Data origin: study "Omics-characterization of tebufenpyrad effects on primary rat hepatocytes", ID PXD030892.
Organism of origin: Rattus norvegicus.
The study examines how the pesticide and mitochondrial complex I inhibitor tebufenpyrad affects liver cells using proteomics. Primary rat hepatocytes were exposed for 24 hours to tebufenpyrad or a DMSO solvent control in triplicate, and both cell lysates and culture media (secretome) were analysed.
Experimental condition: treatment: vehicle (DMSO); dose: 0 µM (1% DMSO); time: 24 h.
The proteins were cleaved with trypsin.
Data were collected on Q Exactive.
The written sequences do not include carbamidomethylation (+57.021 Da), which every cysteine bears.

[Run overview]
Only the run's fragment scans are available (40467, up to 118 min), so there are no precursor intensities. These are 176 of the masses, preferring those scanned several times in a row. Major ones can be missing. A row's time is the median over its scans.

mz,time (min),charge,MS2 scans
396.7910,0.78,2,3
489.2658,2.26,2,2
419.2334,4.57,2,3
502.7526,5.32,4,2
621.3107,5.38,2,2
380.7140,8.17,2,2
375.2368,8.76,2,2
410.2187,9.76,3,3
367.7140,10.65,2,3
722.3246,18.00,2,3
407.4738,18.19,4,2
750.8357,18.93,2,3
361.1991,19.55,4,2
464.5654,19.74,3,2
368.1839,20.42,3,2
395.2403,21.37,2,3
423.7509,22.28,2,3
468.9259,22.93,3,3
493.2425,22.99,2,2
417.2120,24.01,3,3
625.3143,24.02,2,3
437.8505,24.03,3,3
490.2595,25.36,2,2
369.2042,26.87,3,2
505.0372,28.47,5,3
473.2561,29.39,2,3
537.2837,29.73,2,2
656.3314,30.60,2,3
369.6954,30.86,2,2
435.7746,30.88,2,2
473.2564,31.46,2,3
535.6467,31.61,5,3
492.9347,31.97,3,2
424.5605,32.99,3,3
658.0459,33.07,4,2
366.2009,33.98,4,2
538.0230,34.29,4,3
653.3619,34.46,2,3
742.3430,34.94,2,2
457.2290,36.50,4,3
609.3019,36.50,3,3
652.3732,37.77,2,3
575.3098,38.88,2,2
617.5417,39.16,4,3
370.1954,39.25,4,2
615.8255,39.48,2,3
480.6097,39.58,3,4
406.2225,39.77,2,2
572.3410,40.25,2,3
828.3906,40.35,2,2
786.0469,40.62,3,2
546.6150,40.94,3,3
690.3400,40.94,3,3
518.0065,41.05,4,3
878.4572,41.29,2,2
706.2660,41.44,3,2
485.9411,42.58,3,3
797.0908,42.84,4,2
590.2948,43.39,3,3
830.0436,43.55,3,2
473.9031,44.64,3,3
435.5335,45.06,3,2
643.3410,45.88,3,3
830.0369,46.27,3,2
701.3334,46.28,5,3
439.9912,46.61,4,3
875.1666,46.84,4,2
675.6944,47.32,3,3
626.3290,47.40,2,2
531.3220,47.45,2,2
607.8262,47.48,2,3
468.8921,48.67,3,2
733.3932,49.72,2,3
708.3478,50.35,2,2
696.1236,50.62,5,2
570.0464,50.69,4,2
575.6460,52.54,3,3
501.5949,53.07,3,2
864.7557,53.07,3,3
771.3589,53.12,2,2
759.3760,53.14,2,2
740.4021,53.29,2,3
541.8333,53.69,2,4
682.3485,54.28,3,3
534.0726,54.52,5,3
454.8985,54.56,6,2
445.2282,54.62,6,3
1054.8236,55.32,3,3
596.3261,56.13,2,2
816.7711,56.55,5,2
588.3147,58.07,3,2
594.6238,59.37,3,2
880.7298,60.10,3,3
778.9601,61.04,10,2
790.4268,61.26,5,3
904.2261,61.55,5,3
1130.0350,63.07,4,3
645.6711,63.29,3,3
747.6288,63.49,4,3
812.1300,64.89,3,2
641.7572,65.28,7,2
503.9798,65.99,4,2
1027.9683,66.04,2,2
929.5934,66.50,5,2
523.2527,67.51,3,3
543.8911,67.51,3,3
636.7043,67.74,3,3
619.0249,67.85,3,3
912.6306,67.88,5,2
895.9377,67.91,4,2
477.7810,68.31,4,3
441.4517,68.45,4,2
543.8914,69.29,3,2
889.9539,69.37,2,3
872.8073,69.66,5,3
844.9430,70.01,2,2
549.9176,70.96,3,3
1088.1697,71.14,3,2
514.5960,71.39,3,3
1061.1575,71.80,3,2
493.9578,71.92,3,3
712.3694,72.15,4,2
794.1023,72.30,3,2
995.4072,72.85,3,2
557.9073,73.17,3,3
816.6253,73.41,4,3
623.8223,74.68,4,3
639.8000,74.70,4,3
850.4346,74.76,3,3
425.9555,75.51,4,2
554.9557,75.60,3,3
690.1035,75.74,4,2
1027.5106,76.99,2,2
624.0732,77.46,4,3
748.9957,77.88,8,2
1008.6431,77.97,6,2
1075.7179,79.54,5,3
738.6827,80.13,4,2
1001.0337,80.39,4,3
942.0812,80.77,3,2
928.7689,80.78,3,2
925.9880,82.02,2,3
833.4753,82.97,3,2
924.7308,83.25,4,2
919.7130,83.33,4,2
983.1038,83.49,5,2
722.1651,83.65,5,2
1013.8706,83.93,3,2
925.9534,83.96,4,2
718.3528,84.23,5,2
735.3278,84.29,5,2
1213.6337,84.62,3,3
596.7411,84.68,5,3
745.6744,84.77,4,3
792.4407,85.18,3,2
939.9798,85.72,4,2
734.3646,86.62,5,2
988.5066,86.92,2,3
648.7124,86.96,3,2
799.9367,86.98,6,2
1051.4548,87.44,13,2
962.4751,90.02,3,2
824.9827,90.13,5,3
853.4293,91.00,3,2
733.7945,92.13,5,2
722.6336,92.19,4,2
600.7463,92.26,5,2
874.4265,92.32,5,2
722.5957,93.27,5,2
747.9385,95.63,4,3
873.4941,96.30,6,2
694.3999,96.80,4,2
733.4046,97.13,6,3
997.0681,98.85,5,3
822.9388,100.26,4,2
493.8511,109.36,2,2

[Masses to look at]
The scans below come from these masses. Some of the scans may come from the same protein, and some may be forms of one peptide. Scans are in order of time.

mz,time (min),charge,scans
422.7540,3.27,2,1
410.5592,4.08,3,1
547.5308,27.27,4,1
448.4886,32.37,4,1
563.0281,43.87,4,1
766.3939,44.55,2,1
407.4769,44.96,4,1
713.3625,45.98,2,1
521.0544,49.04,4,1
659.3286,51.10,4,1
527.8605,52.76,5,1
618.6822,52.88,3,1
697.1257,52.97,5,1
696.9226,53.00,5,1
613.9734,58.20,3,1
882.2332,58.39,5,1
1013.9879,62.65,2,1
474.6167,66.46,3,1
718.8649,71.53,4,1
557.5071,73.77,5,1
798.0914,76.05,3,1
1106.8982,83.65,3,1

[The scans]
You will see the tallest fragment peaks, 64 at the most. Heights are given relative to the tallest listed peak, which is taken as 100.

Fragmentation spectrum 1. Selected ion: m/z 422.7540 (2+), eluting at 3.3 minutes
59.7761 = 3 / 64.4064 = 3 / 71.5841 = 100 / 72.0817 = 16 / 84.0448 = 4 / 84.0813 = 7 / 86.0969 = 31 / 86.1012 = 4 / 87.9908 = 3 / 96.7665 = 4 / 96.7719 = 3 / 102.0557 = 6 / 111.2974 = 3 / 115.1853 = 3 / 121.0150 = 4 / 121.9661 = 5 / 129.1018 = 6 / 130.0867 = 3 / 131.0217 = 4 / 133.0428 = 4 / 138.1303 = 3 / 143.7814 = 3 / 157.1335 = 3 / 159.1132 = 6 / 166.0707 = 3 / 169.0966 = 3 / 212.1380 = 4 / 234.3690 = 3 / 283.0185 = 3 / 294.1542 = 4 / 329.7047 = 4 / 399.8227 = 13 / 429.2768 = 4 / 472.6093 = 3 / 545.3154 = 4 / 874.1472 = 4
Peptide call: TVVRQNK
Assignment confidence: tentative
Protein: SH3 domain-binding protein 4 (Sh3bp4, Q9JJS5), if the peptide is right
Peak assignments:
59.7761 = 3 <unknown> / 64.4064 = 3 <unknown> / 71.5841 = 100 <unknown> / 72.0817 = 16 <imm(V)> / 84.0448 = 4 <imm(Q-17)> / 84.0813 = 7 <imm(K-17)> / 86.0969 = 31 <unknown> / 86.1012 = 4 <unknown> / 87.9908 = 3 <unknown> / 96.7665 = 4 <unknown> / 96.7719 = 3 <unknown> / 102.0557 = 6 <unknown> / 111.2974 = 3 <unknown> / 115.1853 = 3 <unknown> / 121.0150 = 4 <unknown> / 121.9661 = 5 <unknown> / 129.1018 = 6 <y1-18> / 130.0867 = 3 <y1-17> / 131.0217 = 4 <unknown> / 133.0428 = 4 <unknown> / 138.1303 = 3 <unknown> / 143.7814 = 3 <unknown> / 157.1335 = 3 <unknown> / 159.1132 = 6 <unknown> / 166.0707 = 3 <unknown> / 169.0966 = 3 <unknown> / 212.1380 = 4 <unknown> / 234.3690 = 3 <unknown> / 283.0185 = 3 <unknown> / 294.1542 = 4 <unknown> / 329.7047 = 4 <unknown> / 399.8227 = 13 <unknown> / 429.2768 = 4 <unknown> / 472.6093 = 3 <unknown> / 545.3154 = 4 <y4> / 874.1472 = 4 <unknown>

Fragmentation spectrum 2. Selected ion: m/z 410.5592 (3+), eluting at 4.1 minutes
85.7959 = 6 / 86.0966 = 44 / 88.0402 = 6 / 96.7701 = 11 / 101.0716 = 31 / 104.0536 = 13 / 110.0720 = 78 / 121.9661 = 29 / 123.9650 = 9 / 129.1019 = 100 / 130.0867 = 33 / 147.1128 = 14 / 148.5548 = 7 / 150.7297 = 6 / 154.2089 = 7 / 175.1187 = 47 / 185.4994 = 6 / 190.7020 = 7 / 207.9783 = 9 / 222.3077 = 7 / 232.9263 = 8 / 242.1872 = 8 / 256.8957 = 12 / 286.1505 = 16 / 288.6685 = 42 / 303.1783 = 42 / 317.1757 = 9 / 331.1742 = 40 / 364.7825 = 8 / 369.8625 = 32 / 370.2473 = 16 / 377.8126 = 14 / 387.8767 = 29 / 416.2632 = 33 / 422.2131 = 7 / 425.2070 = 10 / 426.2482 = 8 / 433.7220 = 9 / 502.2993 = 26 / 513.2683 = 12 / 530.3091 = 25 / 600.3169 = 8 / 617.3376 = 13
Peptide call: KLQDQSNIQR
Assignment confidence: confident
Protein: Alpha-1-macroglobulin (A1m, Q63041)
Peak assignments:
85.7959 = 6 <unknown> / 86.0966 = 44 <imm(L/I)> / 88.0402 = 6 <imm(D)> / 96.7701 = 11 <unknown> / 101.0716 = 31 <imm(Q)> / 104.0536 = 13 <unknown> / 110.0720 = 78 <unknown> / 121.9661 = 29 <unknown> / 123.9650 = 9 <unknown> / 129.1019 = 100 <unknown> / 130.0867 = 33 <unknown> / 147.1128 = 14 <unknown> / 148.5548 = 7 <unknown> / 150.7297 = 6 <unknown> / 154.2089 = 7 <unknown> / 175.1187 = 47 <y1> / 185.4994 = 6 <unknown> / 190.7020 = 7 <unknown> / 207.9783 = 9 <unknown> / 222.3077 = 7 <unknown> / 232.9263 = 8 <unknown> / 242.1872 = 8 <b2> / 256.8957 = 12 <unknown> / 286.1505 = 16 <y2-17> / 288.6685 = 42 <unknown> / 303.1783 = 42 <y2> / 317.1757 = 9 <unknown> / 331.1742 = 40 <unknown> / 364.7825 = 8 <unknown> / 369.8625 = 32 <unknown> / 370.2473 = 16 <b3> / 377.8126 = 14 <unknown> / 387.8767 = 29 <unknown> / 416.2632 = 33 <y3> / 422.2131 = 7 <unknown> / 425.2070 = 10 <unknown> / 426.2482 = 8 <unknown> / 433.7220 = 9 <unknown> / 502.2993 = 26 <unknown> / 513.2683 = 12 <unknown> / 530.3091 = 25 <y4> / 600.3169 = 8 <y5-17> / 617.3376 = 13 <y5>

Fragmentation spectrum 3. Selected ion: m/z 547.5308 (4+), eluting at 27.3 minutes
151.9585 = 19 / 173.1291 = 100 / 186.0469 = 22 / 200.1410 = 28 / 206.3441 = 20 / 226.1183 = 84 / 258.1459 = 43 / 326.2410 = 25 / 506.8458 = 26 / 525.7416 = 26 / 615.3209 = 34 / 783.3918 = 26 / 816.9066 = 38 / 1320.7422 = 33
Peptide call: SLGAPQPASHQSLEPAPAYHK via the M+1 peak
Assignment confidence: tentative
Protein: Serpin A11 (Serpina11, Q7TPA5), if the peptide is right
Peak assignments:
151.9585 = 19 <unknown> / 173.1291 = 100 <a2> / 186.0469 = 22 <unknown> / 200.1410 = 28 <unknown> / 206.3441 = 20 <unknown> / 226.1183 = 84 <PQ internal> / 258.1459 = 43 <b3> / 326.2410 = 25 <unknown> / 506.8458 = 26 <unknown> / 525.7416 = 26 <unknown> / 615.3209 = 34 <y5> / 783.3918 = 26 <unknown> / 816.9066 = 38 <y15(2+)> / 1320.7422 = 33 <unknown>

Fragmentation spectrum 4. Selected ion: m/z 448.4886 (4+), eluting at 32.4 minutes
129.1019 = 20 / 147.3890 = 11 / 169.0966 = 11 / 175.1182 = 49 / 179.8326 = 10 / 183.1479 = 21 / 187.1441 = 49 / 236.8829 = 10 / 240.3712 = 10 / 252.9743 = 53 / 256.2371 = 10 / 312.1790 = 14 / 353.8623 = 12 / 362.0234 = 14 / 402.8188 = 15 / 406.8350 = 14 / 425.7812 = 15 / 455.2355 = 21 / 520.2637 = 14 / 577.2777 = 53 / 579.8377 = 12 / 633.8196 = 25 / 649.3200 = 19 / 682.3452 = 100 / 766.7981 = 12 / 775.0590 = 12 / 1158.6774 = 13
Peptide call: VNTLPLNFDKAEHHR
Assignment confidence: confident
Protein: Alpha-1-macroglobulin (A1m, Q63041)
Peak assignments:
129.1019 = 20 <unknown> / 147.3890 = 11 <unknown> / 169.0966 = 11 <unknown> / 175.1182 = 49 <y1> / 179.8326 = 10 <unknown> / 183.1479 = 21 <unknown> / 187.1441 = 49 <unknown> / 236.8829 = 10 <unknown> / 240.3712 = 10 <unknown> / 252.9743 = 53 <unknown> / 256.2371 = 10 <unknown> / 312.1790 = 14 <y2> / 353.8623 = 12 <unknown> / 362.0234 = 14 <unknown> / 402.8188 = 15 <unknown> / 406.8350 = 14 <unknown> / 425.7812 = 15 <unknown> / 455.2355 = 21 <y11(3+)> / 520.2637 = 14 <y8(2+)> / 577.2777 = 53 <y9(2+)> / 579.8377 = 12 <unknown> / 633.8196 = 25 <y10(2+)> / 649.3200 = 19 <y5> / 682.3452 = 100 <y11(2+)> / 766.7981 = 12 <unknown> / 775.0590 = 12 <unknown> / 1158.6774 = 13 <unknown>

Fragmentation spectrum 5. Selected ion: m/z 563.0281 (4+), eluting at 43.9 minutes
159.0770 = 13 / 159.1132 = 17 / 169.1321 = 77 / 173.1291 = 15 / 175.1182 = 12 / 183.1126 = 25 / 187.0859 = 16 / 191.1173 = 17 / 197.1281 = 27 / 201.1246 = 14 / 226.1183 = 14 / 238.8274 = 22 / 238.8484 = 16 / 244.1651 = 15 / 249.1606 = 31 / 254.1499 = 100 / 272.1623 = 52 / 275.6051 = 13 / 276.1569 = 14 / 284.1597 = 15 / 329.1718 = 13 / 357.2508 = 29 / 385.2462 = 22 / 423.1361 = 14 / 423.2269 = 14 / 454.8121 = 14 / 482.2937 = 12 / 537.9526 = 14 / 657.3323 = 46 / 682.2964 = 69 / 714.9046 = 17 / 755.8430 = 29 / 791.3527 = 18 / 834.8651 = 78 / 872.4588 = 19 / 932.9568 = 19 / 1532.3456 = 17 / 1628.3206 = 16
Peptide call: LSAIPVSAFCDSESKPHFEK
Assignment confidence: confident
Protein: Kynurenine--oxoglutarate transaminase 3 (Kyat3, Q58FK9)
Peak assignments:
159.0770 = 13 <SA internal> / 159.1132 = 17 <unknown> / 169.1321 = 77 <PV-28 internal> / 173.1291 = 15 <a2> / 175.1182 = 12 <unknown> / 183.1126 = 25 <b2-18> / 187.0859 = 16 <unknown> / 191.1173 = 17 <unknown> / 197.1281 = 27 <PV internal> / 201.1246 = 14 <b2> / 226.1183 = 14 <unknown> / 238.8274 = 22 <unknown> / 238.8484 = 16 <unknown> / 244.1651 = 15 <a3> / 249.1606 = 31 <unknown> / 254.1499 = 100 <b3-18> / 272.1623 = 52 <b3> / 275.6051 = 13 <unknown> / 276.1569 = 14 <y2> / 284.1597 = 15 <PVS internal> / 329.1718 = 13 <y5(2+)> / 357.2508 = 29 <a4> / 385.2462 = 22 <b4> / 423.1361 = 14 <FCD internal> / 423.2269 = 14 <y3> / 454.8121 = 14 <unknown> / 482.2937 = 12 <b5> / 537.9526 = 14 <unknown> / 657.3323 = 46 <y5> / 682.2964 = 69 <y11(2+)> / 714.9046 = 17 <unknown> / 755.8430 = 29 <y12(2+)> / 791.3527 = 18 <y13(2+)> / 834.8651 = 78 <y14(2+)> / 872.4588 = 19 <y7> / 932.9568 = 19 <unknown> / 1532.3456 = 17 <unknown> / 1628.3206 = 16 <unknown>

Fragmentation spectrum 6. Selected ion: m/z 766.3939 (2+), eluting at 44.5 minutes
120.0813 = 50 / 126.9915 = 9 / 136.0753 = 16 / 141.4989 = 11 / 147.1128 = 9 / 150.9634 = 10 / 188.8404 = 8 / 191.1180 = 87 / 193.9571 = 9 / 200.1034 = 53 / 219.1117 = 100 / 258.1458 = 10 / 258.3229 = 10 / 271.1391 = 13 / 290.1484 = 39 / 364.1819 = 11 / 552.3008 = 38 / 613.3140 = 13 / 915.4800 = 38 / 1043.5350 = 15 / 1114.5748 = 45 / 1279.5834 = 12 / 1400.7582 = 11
Peptide call: AFAQAQSYIYIEK
Assignment confidence: confident
Protein: Alpha-1-macroglobulin (A1m, Q63041)
Peak assignments:
120.0813 = 50 <imm(F)> / 126.9915 = 9 <unknown> / 136.0753 = 16 <imm(Y)> / 141.4989 = 11 <unknown> / 147.1128 = 9 <y1> / 150.9634 = 10 <unknown> / 188.8404 = 8 <unknown> / 191.1180 = 87 <a2> / 193.9571 = 9 <unknown> / 200.1034 = 53 <AQ internal> / 219.1117 = 100 <b2> / 258.1458 = 10 <y2-18> / 258.3229 = 10 <unknown> / 271.1391 = 13 <AQA internal> / 290.1484 = 39 <b3> / 364.1819 = 11 <unknown> / 552.3008 = 38 <y4> / 613.3140 = 13 <unknown> / 915.4800 = 38 <y7> / 1043.5350 = 15 <y8> / 1114.5748 = 45 <y9> / 1279.5834 = 12 <unknown> / 1400.7582 = 11 <unknown>

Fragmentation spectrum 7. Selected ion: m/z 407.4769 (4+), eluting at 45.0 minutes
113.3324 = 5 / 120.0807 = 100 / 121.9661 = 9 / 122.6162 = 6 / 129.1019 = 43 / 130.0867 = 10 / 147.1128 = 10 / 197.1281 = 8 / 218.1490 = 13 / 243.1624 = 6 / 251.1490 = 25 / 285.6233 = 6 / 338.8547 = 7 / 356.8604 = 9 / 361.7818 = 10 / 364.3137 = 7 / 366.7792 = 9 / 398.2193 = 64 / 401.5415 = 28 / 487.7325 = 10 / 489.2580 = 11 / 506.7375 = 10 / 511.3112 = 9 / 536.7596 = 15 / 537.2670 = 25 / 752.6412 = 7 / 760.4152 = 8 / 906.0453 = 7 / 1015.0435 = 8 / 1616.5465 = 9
Peptide call: IHFLLNEDALKDAK
Assignment confidence: fairly confident
Protein: Alpha-1-macroglobulin (A1m, Q63041)
Peak assignments:
113.3324 = 5 <unknown> / 120.0807 = 100 <imm(F)> / 121.9661 = 9 <unknown> / 122.6162 = 6 <unknown> / 129.1019 = 43 <y1-18> / 130.0867 = 10 <y1-17> / 147.1128 = 10 <y1> / 197.1281 = 8 <unknown> / 218.1490 = 13 <y2> / 243.1624 = 6 <unknown> / 251.1490 = 25 <b2> / 285.6233 = 6 <unknown> / 338.8547 = 7 <unknown> / 356.8604 = 9 <unknown> / 361.7818 = 10 <unknown> / 364.3137 = 7 <unknown> / 366.7792 = 9 <unknown> / 398.2193 = 64 <b3> / 401.5415 = 28 <unknown> / 487.7325 = 10 <unknown> / 489.2580 = 11 <unknown> / 506.7375 = 10 <unknown> / 511.3112 = 9 <b4> / 536.7596 = 15 <unknown> / 537.2670 = 25 <unknown> / 752.6412 = 7 <unknown> / 760.4152 = 8 <y7> / 906.0453 = 7 <unknown> / 1015.0435 = 8 <unknown> / 1616.5465 = 9 <unknown>

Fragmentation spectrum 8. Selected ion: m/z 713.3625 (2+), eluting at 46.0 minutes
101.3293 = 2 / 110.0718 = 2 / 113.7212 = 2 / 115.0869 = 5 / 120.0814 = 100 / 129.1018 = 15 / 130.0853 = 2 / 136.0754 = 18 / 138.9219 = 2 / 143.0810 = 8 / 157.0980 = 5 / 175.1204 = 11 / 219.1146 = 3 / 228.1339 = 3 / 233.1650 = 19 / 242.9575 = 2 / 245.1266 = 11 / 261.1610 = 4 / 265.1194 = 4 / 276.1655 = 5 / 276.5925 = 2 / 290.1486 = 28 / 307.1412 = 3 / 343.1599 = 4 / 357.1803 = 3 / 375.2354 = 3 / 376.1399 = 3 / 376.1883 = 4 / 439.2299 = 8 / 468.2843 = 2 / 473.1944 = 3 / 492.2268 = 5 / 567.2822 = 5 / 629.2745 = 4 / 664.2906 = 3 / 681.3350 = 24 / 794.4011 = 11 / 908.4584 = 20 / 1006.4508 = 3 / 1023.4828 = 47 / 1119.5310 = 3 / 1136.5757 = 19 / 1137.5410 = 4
Peptide call: AAFIDNLNQYTR
Assignment confidence: confident
Protein: Kynurenine--oxoglutarate transaminase 3 (Kyat3, Q58FK9)
Peak assignments:
101.3293 = 2 <unknown> / 110.0718 = 2 <unknown> / 113.7212 = 2 <unknown> / 115.0869 = 5 <a2> / 120.0814 = 100 <imm(F)> / 129.1018 = 15 <unknown> / 130.0853 = 2 <unknown> / 136.0754 = 18 <imm(Y)> / 138.9219 = 2 <unknown> / 143.0810 = 8 <b2> / 157.0980 = 5 <unknown> / 175.1204 = 11 <y1> / 219.1146 = 3 <unknown> / 228.1339 = 3 <NL internal> / 233.1650 = 19 <FI-28 internal> / 242.9575 = 2 <unknown> / 245.1266 = 11 <unknown> / 261.1610 = 4 <FI internal> / 265.1194 = 4 <YT internal> / 276.1655 = 5 <y2> / 276.5925 = 2 <unknown> / 290.1486 = 28 <b3> / 307.1412 = 3 <unknown> / 343.1599 = 4 <IDN internal> / 357.1803 = 3 <unknown> / 375.2354 = 3 <unknown> / 376.1399 = 3 <unknown> / 376.1883 = 4 <FID internal> / 439.2299 = 8 <y3> / 468.2843 = 2 <unknown> / 473.1944 = 3 <unknown> / 492.2268 = 5 <unknown> / 567.2822 = 5 <y4> / 629.2745 = 4 <unknown> / 664.2906 = 3 <unknown> / 681.3350 = 24 <y5> / 794.4011 = 11 <y6> / 908.4584 = 20 <y7> / 1006.4508 = 3 <y8-17> / 1023.4828 = 47 <y8> / 1119.5310 = 3 <y9-17> / 1136.5757 = 19 <y9> / 1137.5410 = 4 <unknown>

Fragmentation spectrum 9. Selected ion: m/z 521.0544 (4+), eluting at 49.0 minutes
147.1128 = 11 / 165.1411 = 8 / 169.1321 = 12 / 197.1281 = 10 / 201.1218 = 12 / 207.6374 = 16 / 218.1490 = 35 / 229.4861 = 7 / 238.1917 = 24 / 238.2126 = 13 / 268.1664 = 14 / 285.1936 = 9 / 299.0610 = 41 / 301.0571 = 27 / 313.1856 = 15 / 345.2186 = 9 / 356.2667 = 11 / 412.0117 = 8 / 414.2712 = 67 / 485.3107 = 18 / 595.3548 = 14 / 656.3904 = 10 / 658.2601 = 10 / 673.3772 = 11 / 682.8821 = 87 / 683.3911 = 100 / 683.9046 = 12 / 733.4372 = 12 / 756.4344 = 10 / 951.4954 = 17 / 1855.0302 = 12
Peptide call: VKGVVSFPIRVEPGMAPVAK
Assignment confidence: confident
Protein: Alpha-1-macroglobulin (A1m, Q63041)
Peak assignments:
147.1128 = 11 <y1> / 165.1411 = 8 <unknown> / 169.1321 = 12 <PV-28 internal> / 197.1281 = 10 <PV internal> / 201.1218 = 12 <y2-17> / 207.6374 = 16 <y4(2+)> / 218.1490 = 35 <y2> / 229.4861 = 7 <unknown> / 238.1917 = 24 <unknown> / 238.2126 = 13 <unknown> / 268.1664 = 14 <b3-17> / 285.1936 = 9 <b3> / 299.0610 = 41 <unknown> / 301.0571 = 27 <unknown> / 313.1856 = 15 <unknown> / 345.2186 = 9 <unknown> / 356.2667 = 11 <unknown> / 412.0117 = 8 <unknown> / 414.2712 = 67 <y4> / 485.3107 = 18 <y5> / 595.3548 = 14 <PIRVE internal> / 656.3904 = 10 <b12(2+)> / 658.2601 = 10 <unknown> / 673.3772 = 11 <y7> / 682.8821 = 87 <y13(2+)> / 683.3911 = 100 <unknown> / 683.9046 = 12 <unknown> / 733.4372 = 12 <b14(2+)> / 756.4344 = 10 <y14(2+)> / 951.4954 = 17 <unknown> / 1855.0302 = 12 <unknown>

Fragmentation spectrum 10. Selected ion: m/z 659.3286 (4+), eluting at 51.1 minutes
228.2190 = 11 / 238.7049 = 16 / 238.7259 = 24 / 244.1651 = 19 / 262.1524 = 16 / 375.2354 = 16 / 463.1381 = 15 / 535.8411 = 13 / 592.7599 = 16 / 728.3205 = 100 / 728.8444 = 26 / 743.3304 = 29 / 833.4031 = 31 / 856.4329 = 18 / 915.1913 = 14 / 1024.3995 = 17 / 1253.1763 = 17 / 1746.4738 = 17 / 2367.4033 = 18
Peptide call: THEDLFIIPIPNCDRNGNFHPK
Assignment confidence: tentative
Protein: Insulin-like growth factor-binding protein 4 (Igfbp4, P21744), if the peptide is right
Peak assignments:
228.2190 = 11 <unknown> / 238.7049 = 16 <unknown> / 238.7259 = 24 <unknown> / 244.1651 = 19 <y2> / 262.1524 = 16 <unknown> / 375.2354 = 16 <unknown> / 463.1381 = 15 <unknown> / 535.8411 = 13 <unknown> / 592.7599 = 16 <unknown> / 728.3205 = 100 <y12(2+)> / 728.8444 = 26 <unknown> / 743.3304 = 29 <b6> / 833.4031 = 31 <b14(2+)> / 856.4329 = 18 <b7> / 915.1913 = 14 <unknown> / 1024.3995 = 17 <unknown> / 1253.1763 = 17 <unknown> / 1746.4738 = 17 <unknown> / 2367.4033 = 18 <unknown>

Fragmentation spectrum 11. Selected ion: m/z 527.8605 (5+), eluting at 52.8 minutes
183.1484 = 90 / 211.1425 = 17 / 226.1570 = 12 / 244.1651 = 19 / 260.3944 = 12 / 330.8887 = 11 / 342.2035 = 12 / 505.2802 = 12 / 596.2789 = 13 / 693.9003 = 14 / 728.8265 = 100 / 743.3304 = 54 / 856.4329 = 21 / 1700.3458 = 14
Peptide call: THEDLFIIPIPNCDRN(deam)GNFHPK
Assignment confidence: tentative
Competing matches: THEDLFIIPIPNCDRNGN(deam)FHPK - doubtful; THEDLFIIPIPN(deam)CDRNGNFHPK - doubtful
Protein: Insulin-like growth factor-binding protein 4 (Igfbp4, P21744), if the peptide is right
Peak assignments (first sequence):
183.1484 = 90 <unknown> / 211.1425 = 17 <unknown> / 226.1570 = 12 <y2-18> / 244.1651 = 19 <y2> / 260.3944 = 12 <unknown> / 330.8887 = 11 <unknown> / 342.2035 = 12 <unknown> / 505.2802 = 12 <unknown> / 596.2789 = 13 <b5> / 693.9003 = 14 <unknown> / 728.8265 = 100 <y12(2+)> / 743.3304 = 54 <b6> / 856.4329 = 21 <b7> / 1700.3458 = 14 <unknown>

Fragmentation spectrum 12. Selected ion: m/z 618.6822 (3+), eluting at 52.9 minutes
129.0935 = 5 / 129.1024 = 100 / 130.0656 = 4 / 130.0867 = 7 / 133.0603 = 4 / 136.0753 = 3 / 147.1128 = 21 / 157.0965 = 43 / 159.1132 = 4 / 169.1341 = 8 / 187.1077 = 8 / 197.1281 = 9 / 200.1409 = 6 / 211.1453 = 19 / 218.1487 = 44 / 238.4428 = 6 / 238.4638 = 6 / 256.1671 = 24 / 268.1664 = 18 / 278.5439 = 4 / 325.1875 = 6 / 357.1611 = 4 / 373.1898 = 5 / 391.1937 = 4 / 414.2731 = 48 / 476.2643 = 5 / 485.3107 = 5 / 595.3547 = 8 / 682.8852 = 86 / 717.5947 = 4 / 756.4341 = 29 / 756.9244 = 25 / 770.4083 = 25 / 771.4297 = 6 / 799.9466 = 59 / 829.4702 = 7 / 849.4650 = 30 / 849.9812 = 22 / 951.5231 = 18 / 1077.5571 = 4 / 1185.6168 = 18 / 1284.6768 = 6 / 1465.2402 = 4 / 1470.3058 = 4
Against scan 9, this peptide measures about 227.16 Da lighter. The peaks in common include scan 9's y1, y2, y4, y5, y13(2+) and y14(2+).
Peptide call: GVVSFPIRVEPGMAPVAK
Assignment confidence: confident
Protein: Alpha-1-macroglobulin (A1m, Q63041)
Peak assignments:
129.0935 = 5 <unknown> / 129.1024 = 100 <a2> / 130.0656 = 4 <unknown> / 130.0867 = 7 <y1-17> / 133.0603 = 4 <unknown> / 136.0753 = 3 <unknown> / 147.1128 = 21 <y1> / 157.0965 = 43 <b2> / 159.1132 = 4 <y3(2+)> / 169.1341 = 8 <PV-28 internal> / 187.1077 = 8 <VS internal> / 197.1281 = 9 <PV internal> / 200.1409 = 6 <y2-18> / 211.1453 = 19 <PI internal> / 218.1487 = 44 <y2> / 238.4428 = 6 <unknown> / 238.4638 = 6 <unknown> / 256.1671 = 24 <b3> / 268.1664 = 18 <APV internal> / 278.5439 = 4 <unknown> / 325.1875 = 6 <b4-18> / 357.1611 = 4 <PGMA internal> / 373.1898 = 5 <unknown> / 391.1937 = 4 <unknown> / 414.2731 = 48 <y4> / 476.2643 = 5 <unknown> / 485.3107 = 5 <y5> / 595.3547 = 8 <PIRVE internal> / 682.8852 = 86 <y13(2+)> / 717.5947 = 4 <unknown> / 756.4341 = 29 <y14(2+)> / 756.9244 = 25 <unknown> / 770.4083 = 25 <y8> / 771.4297 = 6 <unknown> / 799.9466 = 59 <y15(2+)> / 829.4702 = 7 <unknown> / 849.4650 = 30 <y16(2+)> / 849.9812 = 22 <unknown> / 951.5231 = 18 <unknown> / 1077.5571 = 4 <unknown> / 1185.6168 = 18 <unknown> / 1284.6768 = 6 <unknown> / 1465.2402 = 4 <unknown> / 1470.3058 = 4 <unknown>

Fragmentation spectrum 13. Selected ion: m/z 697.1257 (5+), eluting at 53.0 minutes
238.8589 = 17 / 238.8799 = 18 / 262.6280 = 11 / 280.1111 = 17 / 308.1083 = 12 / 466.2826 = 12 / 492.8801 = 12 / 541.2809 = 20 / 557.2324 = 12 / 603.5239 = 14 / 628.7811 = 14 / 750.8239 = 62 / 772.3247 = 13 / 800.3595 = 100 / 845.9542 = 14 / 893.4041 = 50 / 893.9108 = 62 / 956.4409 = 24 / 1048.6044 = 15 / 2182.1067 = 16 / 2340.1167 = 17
Peptide call: VIYKQNNICFDNWWVDEYHTQADHSAAR via the M+1 peak
Assignment confidence: tentative
Protein: Alpha-1-macroglobulin (A1m, Q63041), if the peptide is right
Peak assignments:
238.8589 = 17 <unknown> / 238.8799 = 18 <unknown> / 262.6280 = 11 <y5-17(2+)> / 280.1111 = 17 <unknown> / 308.1083 = 12 <unknown> / 466.2826 = 12 <unknown> / 492.8801 = 12 <unknown> / 541.2809 = 20 <y5> / 557.2324 = 12 <unknown> / 603.5239 = 14 <unknown> / 628.7811 = 14 <y11(2+)> / 750.8239 = 62 <y13(2+)> / 772.3247 = 13 <unknown> / 800.3595 = 100 <y14(2+)> / 845.9542 = 14 <unknown> / 893.4041 = 50 <y15(2+)> / 893.9108 = 62 <y15(2+)+i> / 956.4409 = 24 <y9> / 1048.6044 = 15 <unknown> / 2182.1067 = 16 <unknown> / 2340.1167 = 17 <unknown>

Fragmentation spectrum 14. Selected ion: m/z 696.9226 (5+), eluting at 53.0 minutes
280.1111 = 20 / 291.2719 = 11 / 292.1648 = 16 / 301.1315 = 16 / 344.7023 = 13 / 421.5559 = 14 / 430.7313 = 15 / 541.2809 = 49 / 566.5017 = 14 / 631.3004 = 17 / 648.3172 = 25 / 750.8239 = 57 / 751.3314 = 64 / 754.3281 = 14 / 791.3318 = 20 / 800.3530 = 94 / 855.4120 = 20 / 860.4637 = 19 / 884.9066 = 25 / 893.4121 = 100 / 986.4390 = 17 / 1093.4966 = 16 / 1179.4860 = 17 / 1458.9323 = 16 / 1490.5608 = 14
Peptide call: VIYKQNNICFDNWWVDEYHTQADHSAAR
Assignment confidence: fairly confident
Protein: Alpha-1-macroglobulin (A1m, Q63041)
Peak assignments:
280.1111 = 20 <unknown> / 291.2719 = 11 <unknown> / 292.1648 = 16 <YK internal> / 301.1315 = 16 <unknown> / 344.7023 = 13 <unknown> / 421.5559 = 14 <unknown> / 430.7313 = 15 <b7(2+)> / 541.2809 = 49 <y5> / 566.5017 = 14 <unknown> / 631.3004 = 17 <unknown> / 648.3172 = 25 <unknown> / 750.8239 = 57 <y13(2+)> / 751.3314 = 64 <y13(2+)+i> / 754.3281 = 14 <unknown> / 791.3318 = 20 <unknown> / 800.3530 = 94 <y14(2+)> / 855.4120 = 20 <y8> / 860.4637 = 19 <b7> / 884.9066 = 25 <unknown> / 893.4121 = 100 <y15(2+)> / 986.4390 = 17 <y16(2+)> / 1093.4966 = 16 <y10> / 1179.4860 = 17 <unknown> / 1458.9323 = 16 <unknown> / 1490.5608 = 14 <unknown>

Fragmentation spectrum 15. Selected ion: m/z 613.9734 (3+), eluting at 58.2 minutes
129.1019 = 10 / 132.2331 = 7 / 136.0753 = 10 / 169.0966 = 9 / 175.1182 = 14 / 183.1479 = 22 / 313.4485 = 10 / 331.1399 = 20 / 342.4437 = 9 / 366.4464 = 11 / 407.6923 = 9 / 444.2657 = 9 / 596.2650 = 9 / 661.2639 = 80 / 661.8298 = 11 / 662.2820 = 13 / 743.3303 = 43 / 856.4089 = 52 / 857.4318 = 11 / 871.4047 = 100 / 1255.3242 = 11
Peptide call: THEDLFIIPIPNCDR
Assignment confidence: fairly confident
Protein: Insulin-like growth factor-binding protein 4 (Igfbp4, P21744)
Peak assignments:
129.1019 = 10 <unknown> / 132.2331 = 7 <unknown> / 136.0753 = 10 <unknown> / 169.0966 = 9 <unknown> / 175.1182 = 14 <y1> / 183.1479 = 22 <unknown> / 313.4485 = 10 <unknown> / 331.1399 = 20 <y5(2+)> / 342.4437 = 9 <unknown> / 366.4464 = 11 <unknown> / 407.6923 = 9 <unknown> / 444.2657 = 9 <unknown> / 596.2650 = 9 <b5> / 661.2639 = 80 <y5> / 661.8298 = 11 <unknown> / 662.2820 = 13 <unknown> / 743.3303 = 43 <b6> / 856.4089 = 52 <b7> / 857.4318 = 11 <unknown> / 871.4047 = 100 <y7> / 1255.3242 = 11 <unknown>

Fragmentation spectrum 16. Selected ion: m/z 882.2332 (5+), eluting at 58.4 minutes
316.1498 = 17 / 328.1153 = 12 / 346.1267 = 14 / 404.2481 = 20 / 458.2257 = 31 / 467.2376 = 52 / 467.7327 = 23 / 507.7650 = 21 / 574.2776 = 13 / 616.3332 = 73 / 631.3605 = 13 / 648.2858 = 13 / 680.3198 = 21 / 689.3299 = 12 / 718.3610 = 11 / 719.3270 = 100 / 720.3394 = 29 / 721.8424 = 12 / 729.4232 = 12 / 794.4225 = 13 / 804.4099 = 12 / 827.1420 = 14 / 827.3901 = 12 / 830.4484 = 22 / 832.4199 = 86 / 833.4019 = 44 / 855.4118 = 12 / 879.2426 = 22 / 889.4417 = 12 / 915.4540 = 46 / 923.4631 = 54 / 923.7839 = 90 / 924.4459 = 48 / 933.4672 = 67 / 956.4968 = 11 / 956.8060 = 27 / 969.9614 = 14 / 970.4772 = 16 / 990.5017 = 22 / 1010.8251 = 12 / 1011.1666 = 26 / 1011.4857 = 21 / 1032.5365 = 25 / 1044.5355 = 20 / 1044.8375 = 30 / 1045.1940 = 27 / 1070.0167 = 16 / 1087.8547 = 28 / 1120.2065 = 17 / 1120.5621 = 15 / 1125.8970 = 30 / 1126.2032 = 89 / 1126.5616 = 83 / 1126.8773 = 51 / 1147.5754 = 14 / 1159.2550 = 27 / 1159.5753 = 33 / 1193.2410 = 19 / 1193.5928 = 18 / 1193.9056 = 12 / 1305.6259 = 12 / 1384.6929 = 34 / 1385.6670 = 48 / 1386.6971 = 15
Peptide call: no reliable match

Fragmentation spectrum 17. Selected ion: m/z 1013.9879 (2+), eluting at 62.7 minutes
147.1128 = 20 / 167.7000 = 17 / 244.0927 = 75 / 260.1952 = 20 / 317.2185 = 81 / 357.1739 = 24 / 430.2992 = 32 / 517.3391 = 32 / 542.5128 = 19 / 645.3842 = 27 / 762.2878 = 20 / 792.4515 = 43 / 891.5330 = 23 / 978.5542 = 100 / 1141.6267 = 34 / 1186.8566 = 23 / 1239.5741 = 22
Peptide call: QDLNDNDAYSVFQSIGLK
Assignment confidence: confident
Protein: Alpha-1-macroglobulin (A1m, Q63041)
Peak assignments:
147.1128 = 20 <y1> / 167.7000 = 17 <unknown> / 244.0927 = 75 <b2> / 260.1952 = 20 <y2> / 317.2185 = 81 <y3> / 357.1739 = 24 <b3> / 430.2992 = 32 <y4> / 517.3391 = 32 <y5> / 542.5128 = 19 <unknown> / 645.3842 = 27 <y6> / 762.2878 = 20 <unknown> / 792.4515 = 43 <y7> / 891.5330 = 23 <y8> / 978.5542 = 100 <y9> / 1141.6267 = 34 <y10> / 1186.8566 = 23 <unknown> / 1239.5741 = 22 <unknown>

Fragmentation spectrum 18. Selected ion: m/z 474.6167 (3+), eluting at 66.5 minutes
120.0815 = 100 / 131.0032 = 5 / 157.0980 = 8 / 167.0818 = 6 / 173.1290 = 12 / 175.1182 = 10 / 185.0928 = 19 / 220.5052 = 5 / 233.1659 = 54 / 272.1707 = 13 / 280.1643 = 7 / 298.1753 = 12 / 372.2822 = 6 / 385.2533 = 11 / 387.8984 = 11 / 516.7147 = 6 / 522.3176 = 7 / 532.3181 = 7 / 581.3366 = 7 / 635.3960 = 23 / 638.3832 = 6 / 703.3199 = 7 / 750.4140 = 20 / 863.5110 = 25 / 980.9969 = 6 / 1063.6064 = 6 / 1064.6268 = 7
Peptide call: FLPSLLDLHLPR via the M+1 peak
Assignment confidence: confident
Protein: Serpin A11 (Serpina11, Q7TPA5)
Peak assignments:
120.0815 = 100 <imm(F)> / 131.0032 = 5 <unknown> / 157.0980 = 8 <PS-28 internal> / 167.0818 = 6 <PS-18 internal> / 173.1290 = 12 <unknown> / 175.1182 = 10 <y1> / 185.0928 = 19 <PS internal> / 220.5052 = 5 <unknown> / 233.1659 = 54 <a2> / 272.1707 = 13 <y2> / 280.1643 = 7 <LPS-18 internal> / 298.1753 = 12 <LPS internal> / 372.2822 = 6 <unknown> / 385.2533 = 11 <y3> / 387.8984 = 11 <unknown> / 516.7147 = 6 <unknown> / 522.3176 = 7 <y4> / 532.3181 = 7 <y9(2+)> / 581.3366 = 7 <unknown> / 635.3960 = 23 <y5> / 638.3832 = 6 <unknown> / 703.3199 = 7 <unknown> / 750.4140 = 20 <y6> / 863.5110 = 25 <y7> / 980.9969 = 6 <unknown> / 1063.6064 = 6 <y9> / 1064.6268 = 7 <unknown>

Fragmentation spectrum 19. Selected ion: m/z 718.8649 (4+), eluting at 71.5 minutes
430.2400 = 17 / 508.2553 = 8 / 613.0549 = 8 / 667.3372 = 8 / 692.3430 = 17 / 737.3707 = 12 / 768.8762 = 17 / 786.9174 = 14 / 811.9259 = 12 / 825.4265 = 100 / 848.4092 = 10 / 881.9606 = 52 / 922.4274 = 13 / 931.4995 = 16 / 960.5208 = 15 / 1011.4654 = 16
Peptide call: YTQSN(deam)GRRPFGISALIVGFDFDGTPR
Assignment confidence: tentative
Protein: Proteasome subunit alpha type-7 (Psma7, P48004), if the peptide is right
Peak assignments:
430.2400 = 17 <y4> / 508.2553 = 8 <unknown> / 613.0549 = 8 <unknown> / 667.3372 = 8 <unknown> / 692.3430 = 17 <y6> / 737.3707 = 12 <unknown> / 768.8762 = 17 <b14(2+)> / 786.9174 = 14 <unknown> / 811.9259 = 12 <unknown> / 825.4265 = 100 <b15(2+)> / 848.4092 = 10 <unknown> / 881.9606 = 52 <b16(2+)> / 922.4274 = 13 <unknown> / 931.4995 = 16 <b17(2+)> / 960.5208 = 15 <unknown> / 1011.4654 = 16 <y9>

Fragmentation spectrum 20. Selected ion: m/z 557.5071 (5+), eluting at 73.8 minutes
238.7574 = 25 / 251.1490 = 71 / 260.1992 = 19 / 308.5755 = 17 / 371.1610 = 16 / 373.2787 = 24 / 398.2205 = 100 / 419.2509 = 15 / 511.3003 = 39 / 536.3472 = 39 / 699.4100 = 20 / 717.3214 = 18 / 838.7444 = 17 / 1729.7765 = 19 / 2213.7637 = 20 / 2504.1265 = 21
Against scan 7, the neutral mass is about 1156.62 Da heavier. Recurring here: scan 7's b2, b3 and b4.
Peptide call: IHFLLNEDALKDAKDLTFYYLIK
Assignment confidence: fairly confident
Protein: Alpha-1-macroglobulin (A1m, Q63041)
Peak assignments:
238.7574 = 25 <unknown> / 251.1490 = 71 <b2> / 260.1992 = 19 <y2> / 308.5755 = 17 <unknown> / 371.1610 = 16 <unknown> / 373.2787 = 24 <y3> / 398.2205 = 100 <b3> / 419.2509 = 15 <unknown> / 511.3003 = 39 <b4> / 536.3472 = 39 <y4> / 699.4100 = 20 <y5> / 717.3214 = 18 <unknown> / 838.7444 = 17 <unknown> / 1729.7765 = 19 <unknown> / 2213.7637 = 20 <unknown> / 2504.1265 = 21 <unknown>

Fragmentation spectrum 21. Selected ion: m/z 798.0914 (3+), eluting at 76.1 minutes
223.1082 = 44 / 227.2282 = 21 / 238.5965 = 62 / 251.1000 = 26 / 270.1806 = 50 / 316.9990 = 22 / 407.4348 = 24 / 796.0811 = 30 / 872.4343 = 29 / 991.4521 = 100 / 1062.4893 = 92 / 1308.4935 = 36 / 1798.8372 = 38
Peptide call: SYIQLELVLGTLACGQTQEIR
Assignment confidence: tentative
Protein: Alpha-1-macroglobulin (A1m, Q63041), if the peptide is right
Peak assignments:
223.1082 = 44 <a2> / 227.2282 = 21 <unknown> / 238.5965 = 62 <unknown> / 251.1000 = 26 <b2> / 270.1806 = 50 <VLG internal> / 316.9990 = 22 <unknown> / 407.4348 = 24 <unknown> / 796.0811 = 30 <unknown> / 872.4343 = 29 <unknown> / 991.4521 = 100 <y8> / 1062.4893 = 92 <y9> / 1308.4935 = 36 <unknown> / 1798.8372 = 38 <unknown>

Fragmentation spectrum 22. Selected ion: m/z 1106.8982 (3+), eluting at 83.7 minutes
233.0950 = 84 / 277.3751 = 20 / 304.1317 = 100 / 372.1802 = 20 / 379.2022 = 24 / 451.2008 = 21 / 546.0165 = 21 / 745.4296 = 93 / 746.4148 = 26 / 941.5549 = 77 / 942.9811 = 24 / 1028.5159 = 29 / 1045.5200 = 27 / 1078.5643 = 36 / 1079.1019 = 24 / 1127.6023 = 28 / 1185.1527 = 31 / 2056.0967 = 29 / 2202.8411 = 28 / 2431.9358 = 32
Peptide call: TMAFLEEELVVTACGLYTYGKPVPGLVTMK via the M+1 peak
Assignment confidence: fairly confident
Protein: Alpha-1-macroglobulin (A1m, Q63041)
Peak assignments:
233.0950 = 84 <b2> / 277.3751 = 20 <unknown> / 304.1317 = 100 <b3> / 372.1802 = 20 <unknown> / 379.2022 = 24 <y3> / 451.2008 = 21 <b4> / 546.0165 = 21 <unknown> / 745.4296 = 93 <y7> / 746.4148 = 26 <unknown> / 941.5549 = 77 <y9> / 942.9811 = 24 <unknown> / 1028.5159 = 29 <y19(2+)> / 1045.5200 = 27 <unknown> / 1078.5643 = 36 <unknown> / 1079.1019 = 24 <unknown> / 1127.6023 = 28 <y21(2+)> / 1185.1527 = 31 <unknown> / 2056.0967 = 29 <unknown> / 2202.8411 = 28 <unknown> / 2431.9358 = 32 <unknown>

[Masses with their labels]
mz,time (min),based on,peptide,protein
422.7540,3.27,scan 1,TVVRQNK (uncertain),"Sh3bp4, if the peptide is right"
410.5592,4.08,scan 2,KLQDQSNIQR,A1m
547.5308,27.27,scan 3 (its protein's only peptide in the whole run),SLGAPQPASHQSLEPAPAYHK via the M+1 peak (uncertain),"Serpina11, if the peptide is right (rests on one peptide)"
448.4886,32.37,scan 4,VNTLPLNFDKAEHHR,A1m
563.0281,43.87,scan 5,LSAIPVSAFCDSESKPHFEK,Kyat3
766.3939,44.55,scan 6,AFAQAQSYIYIEK,A1m
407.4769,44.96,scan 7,IHFLLNEDALKDAK,A1m
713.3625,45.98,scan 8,AAFIDNLNQYTR,Kyat3
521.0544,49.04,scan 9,VKGVVSFPIRVEPGMAPVAK,A1m
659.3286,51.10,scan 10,THEDLFIIPIPNCDRNGNFHPK (uncertain),"Igfbp4, if the peptide is right"
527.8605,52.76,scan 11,THEDLFIIPIPNCDRN(deam)GNFHPK (only a guess),"Igfbp4, if the peptide is right"
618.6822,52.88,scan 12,GVVSFPIRVEPGMAPVAK,A1m
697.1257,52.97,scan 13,VIYKQNNICFDNWWVDEYHTQADHSAAR via the M+1 peak (uncertain),"A1m, if the peptide is right"
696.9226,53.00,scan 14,VIYKQNNICFDNWWVDEYHTQADHSAAR,A1m
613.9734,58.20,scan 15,THEDLFIIPIPNCDR,Igfbp4
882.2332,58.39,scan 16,no label,-
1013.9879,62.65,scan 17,QDLNDNDAYSVFQSIGLK,A1m
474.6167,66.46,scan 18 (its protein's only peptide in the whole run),FLPSLLDLHLPR via the M+1 peak,Serpina11 (rests on one peptide)
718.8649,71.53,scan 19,YTQSN(deam)GRRPFGISALIVGFDFDGTPR (uncertain),"Psma7, if the peptide is right"
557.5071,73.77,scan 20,IHFLLNEDALKDAKDLTFYYLIK,A1m
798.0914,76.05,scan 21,SYIQLELVLGTLACGQTQEIR (uncertain),"A1m, if the peptide is right"
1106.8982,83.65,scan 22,TMAFLEEELVVTACGLYTYGKPVPGLVTMK via the M+1 peak,A1m

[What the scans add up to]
- Scans 2, 4, 6, 7, 9, 12, 14, 17, 20 and 22: 10 peptides of Alpha-1-macroglobulin (A1m, Q63041). These scans cover residues 236-265, 422-449, 477-499, 519-538, 659-676, 1063-1075, 1369-1383 and 1422-1431 of its 1500 residues. Scans 13 and 21 may belong here too.
- Scans 5 and 8: 2 peptides of Kynurenine--oxoglutarate transaminase 3 (Kyat3, Q58FK9). These scans cover residues 88-99 and 407-426 of its 454 residues.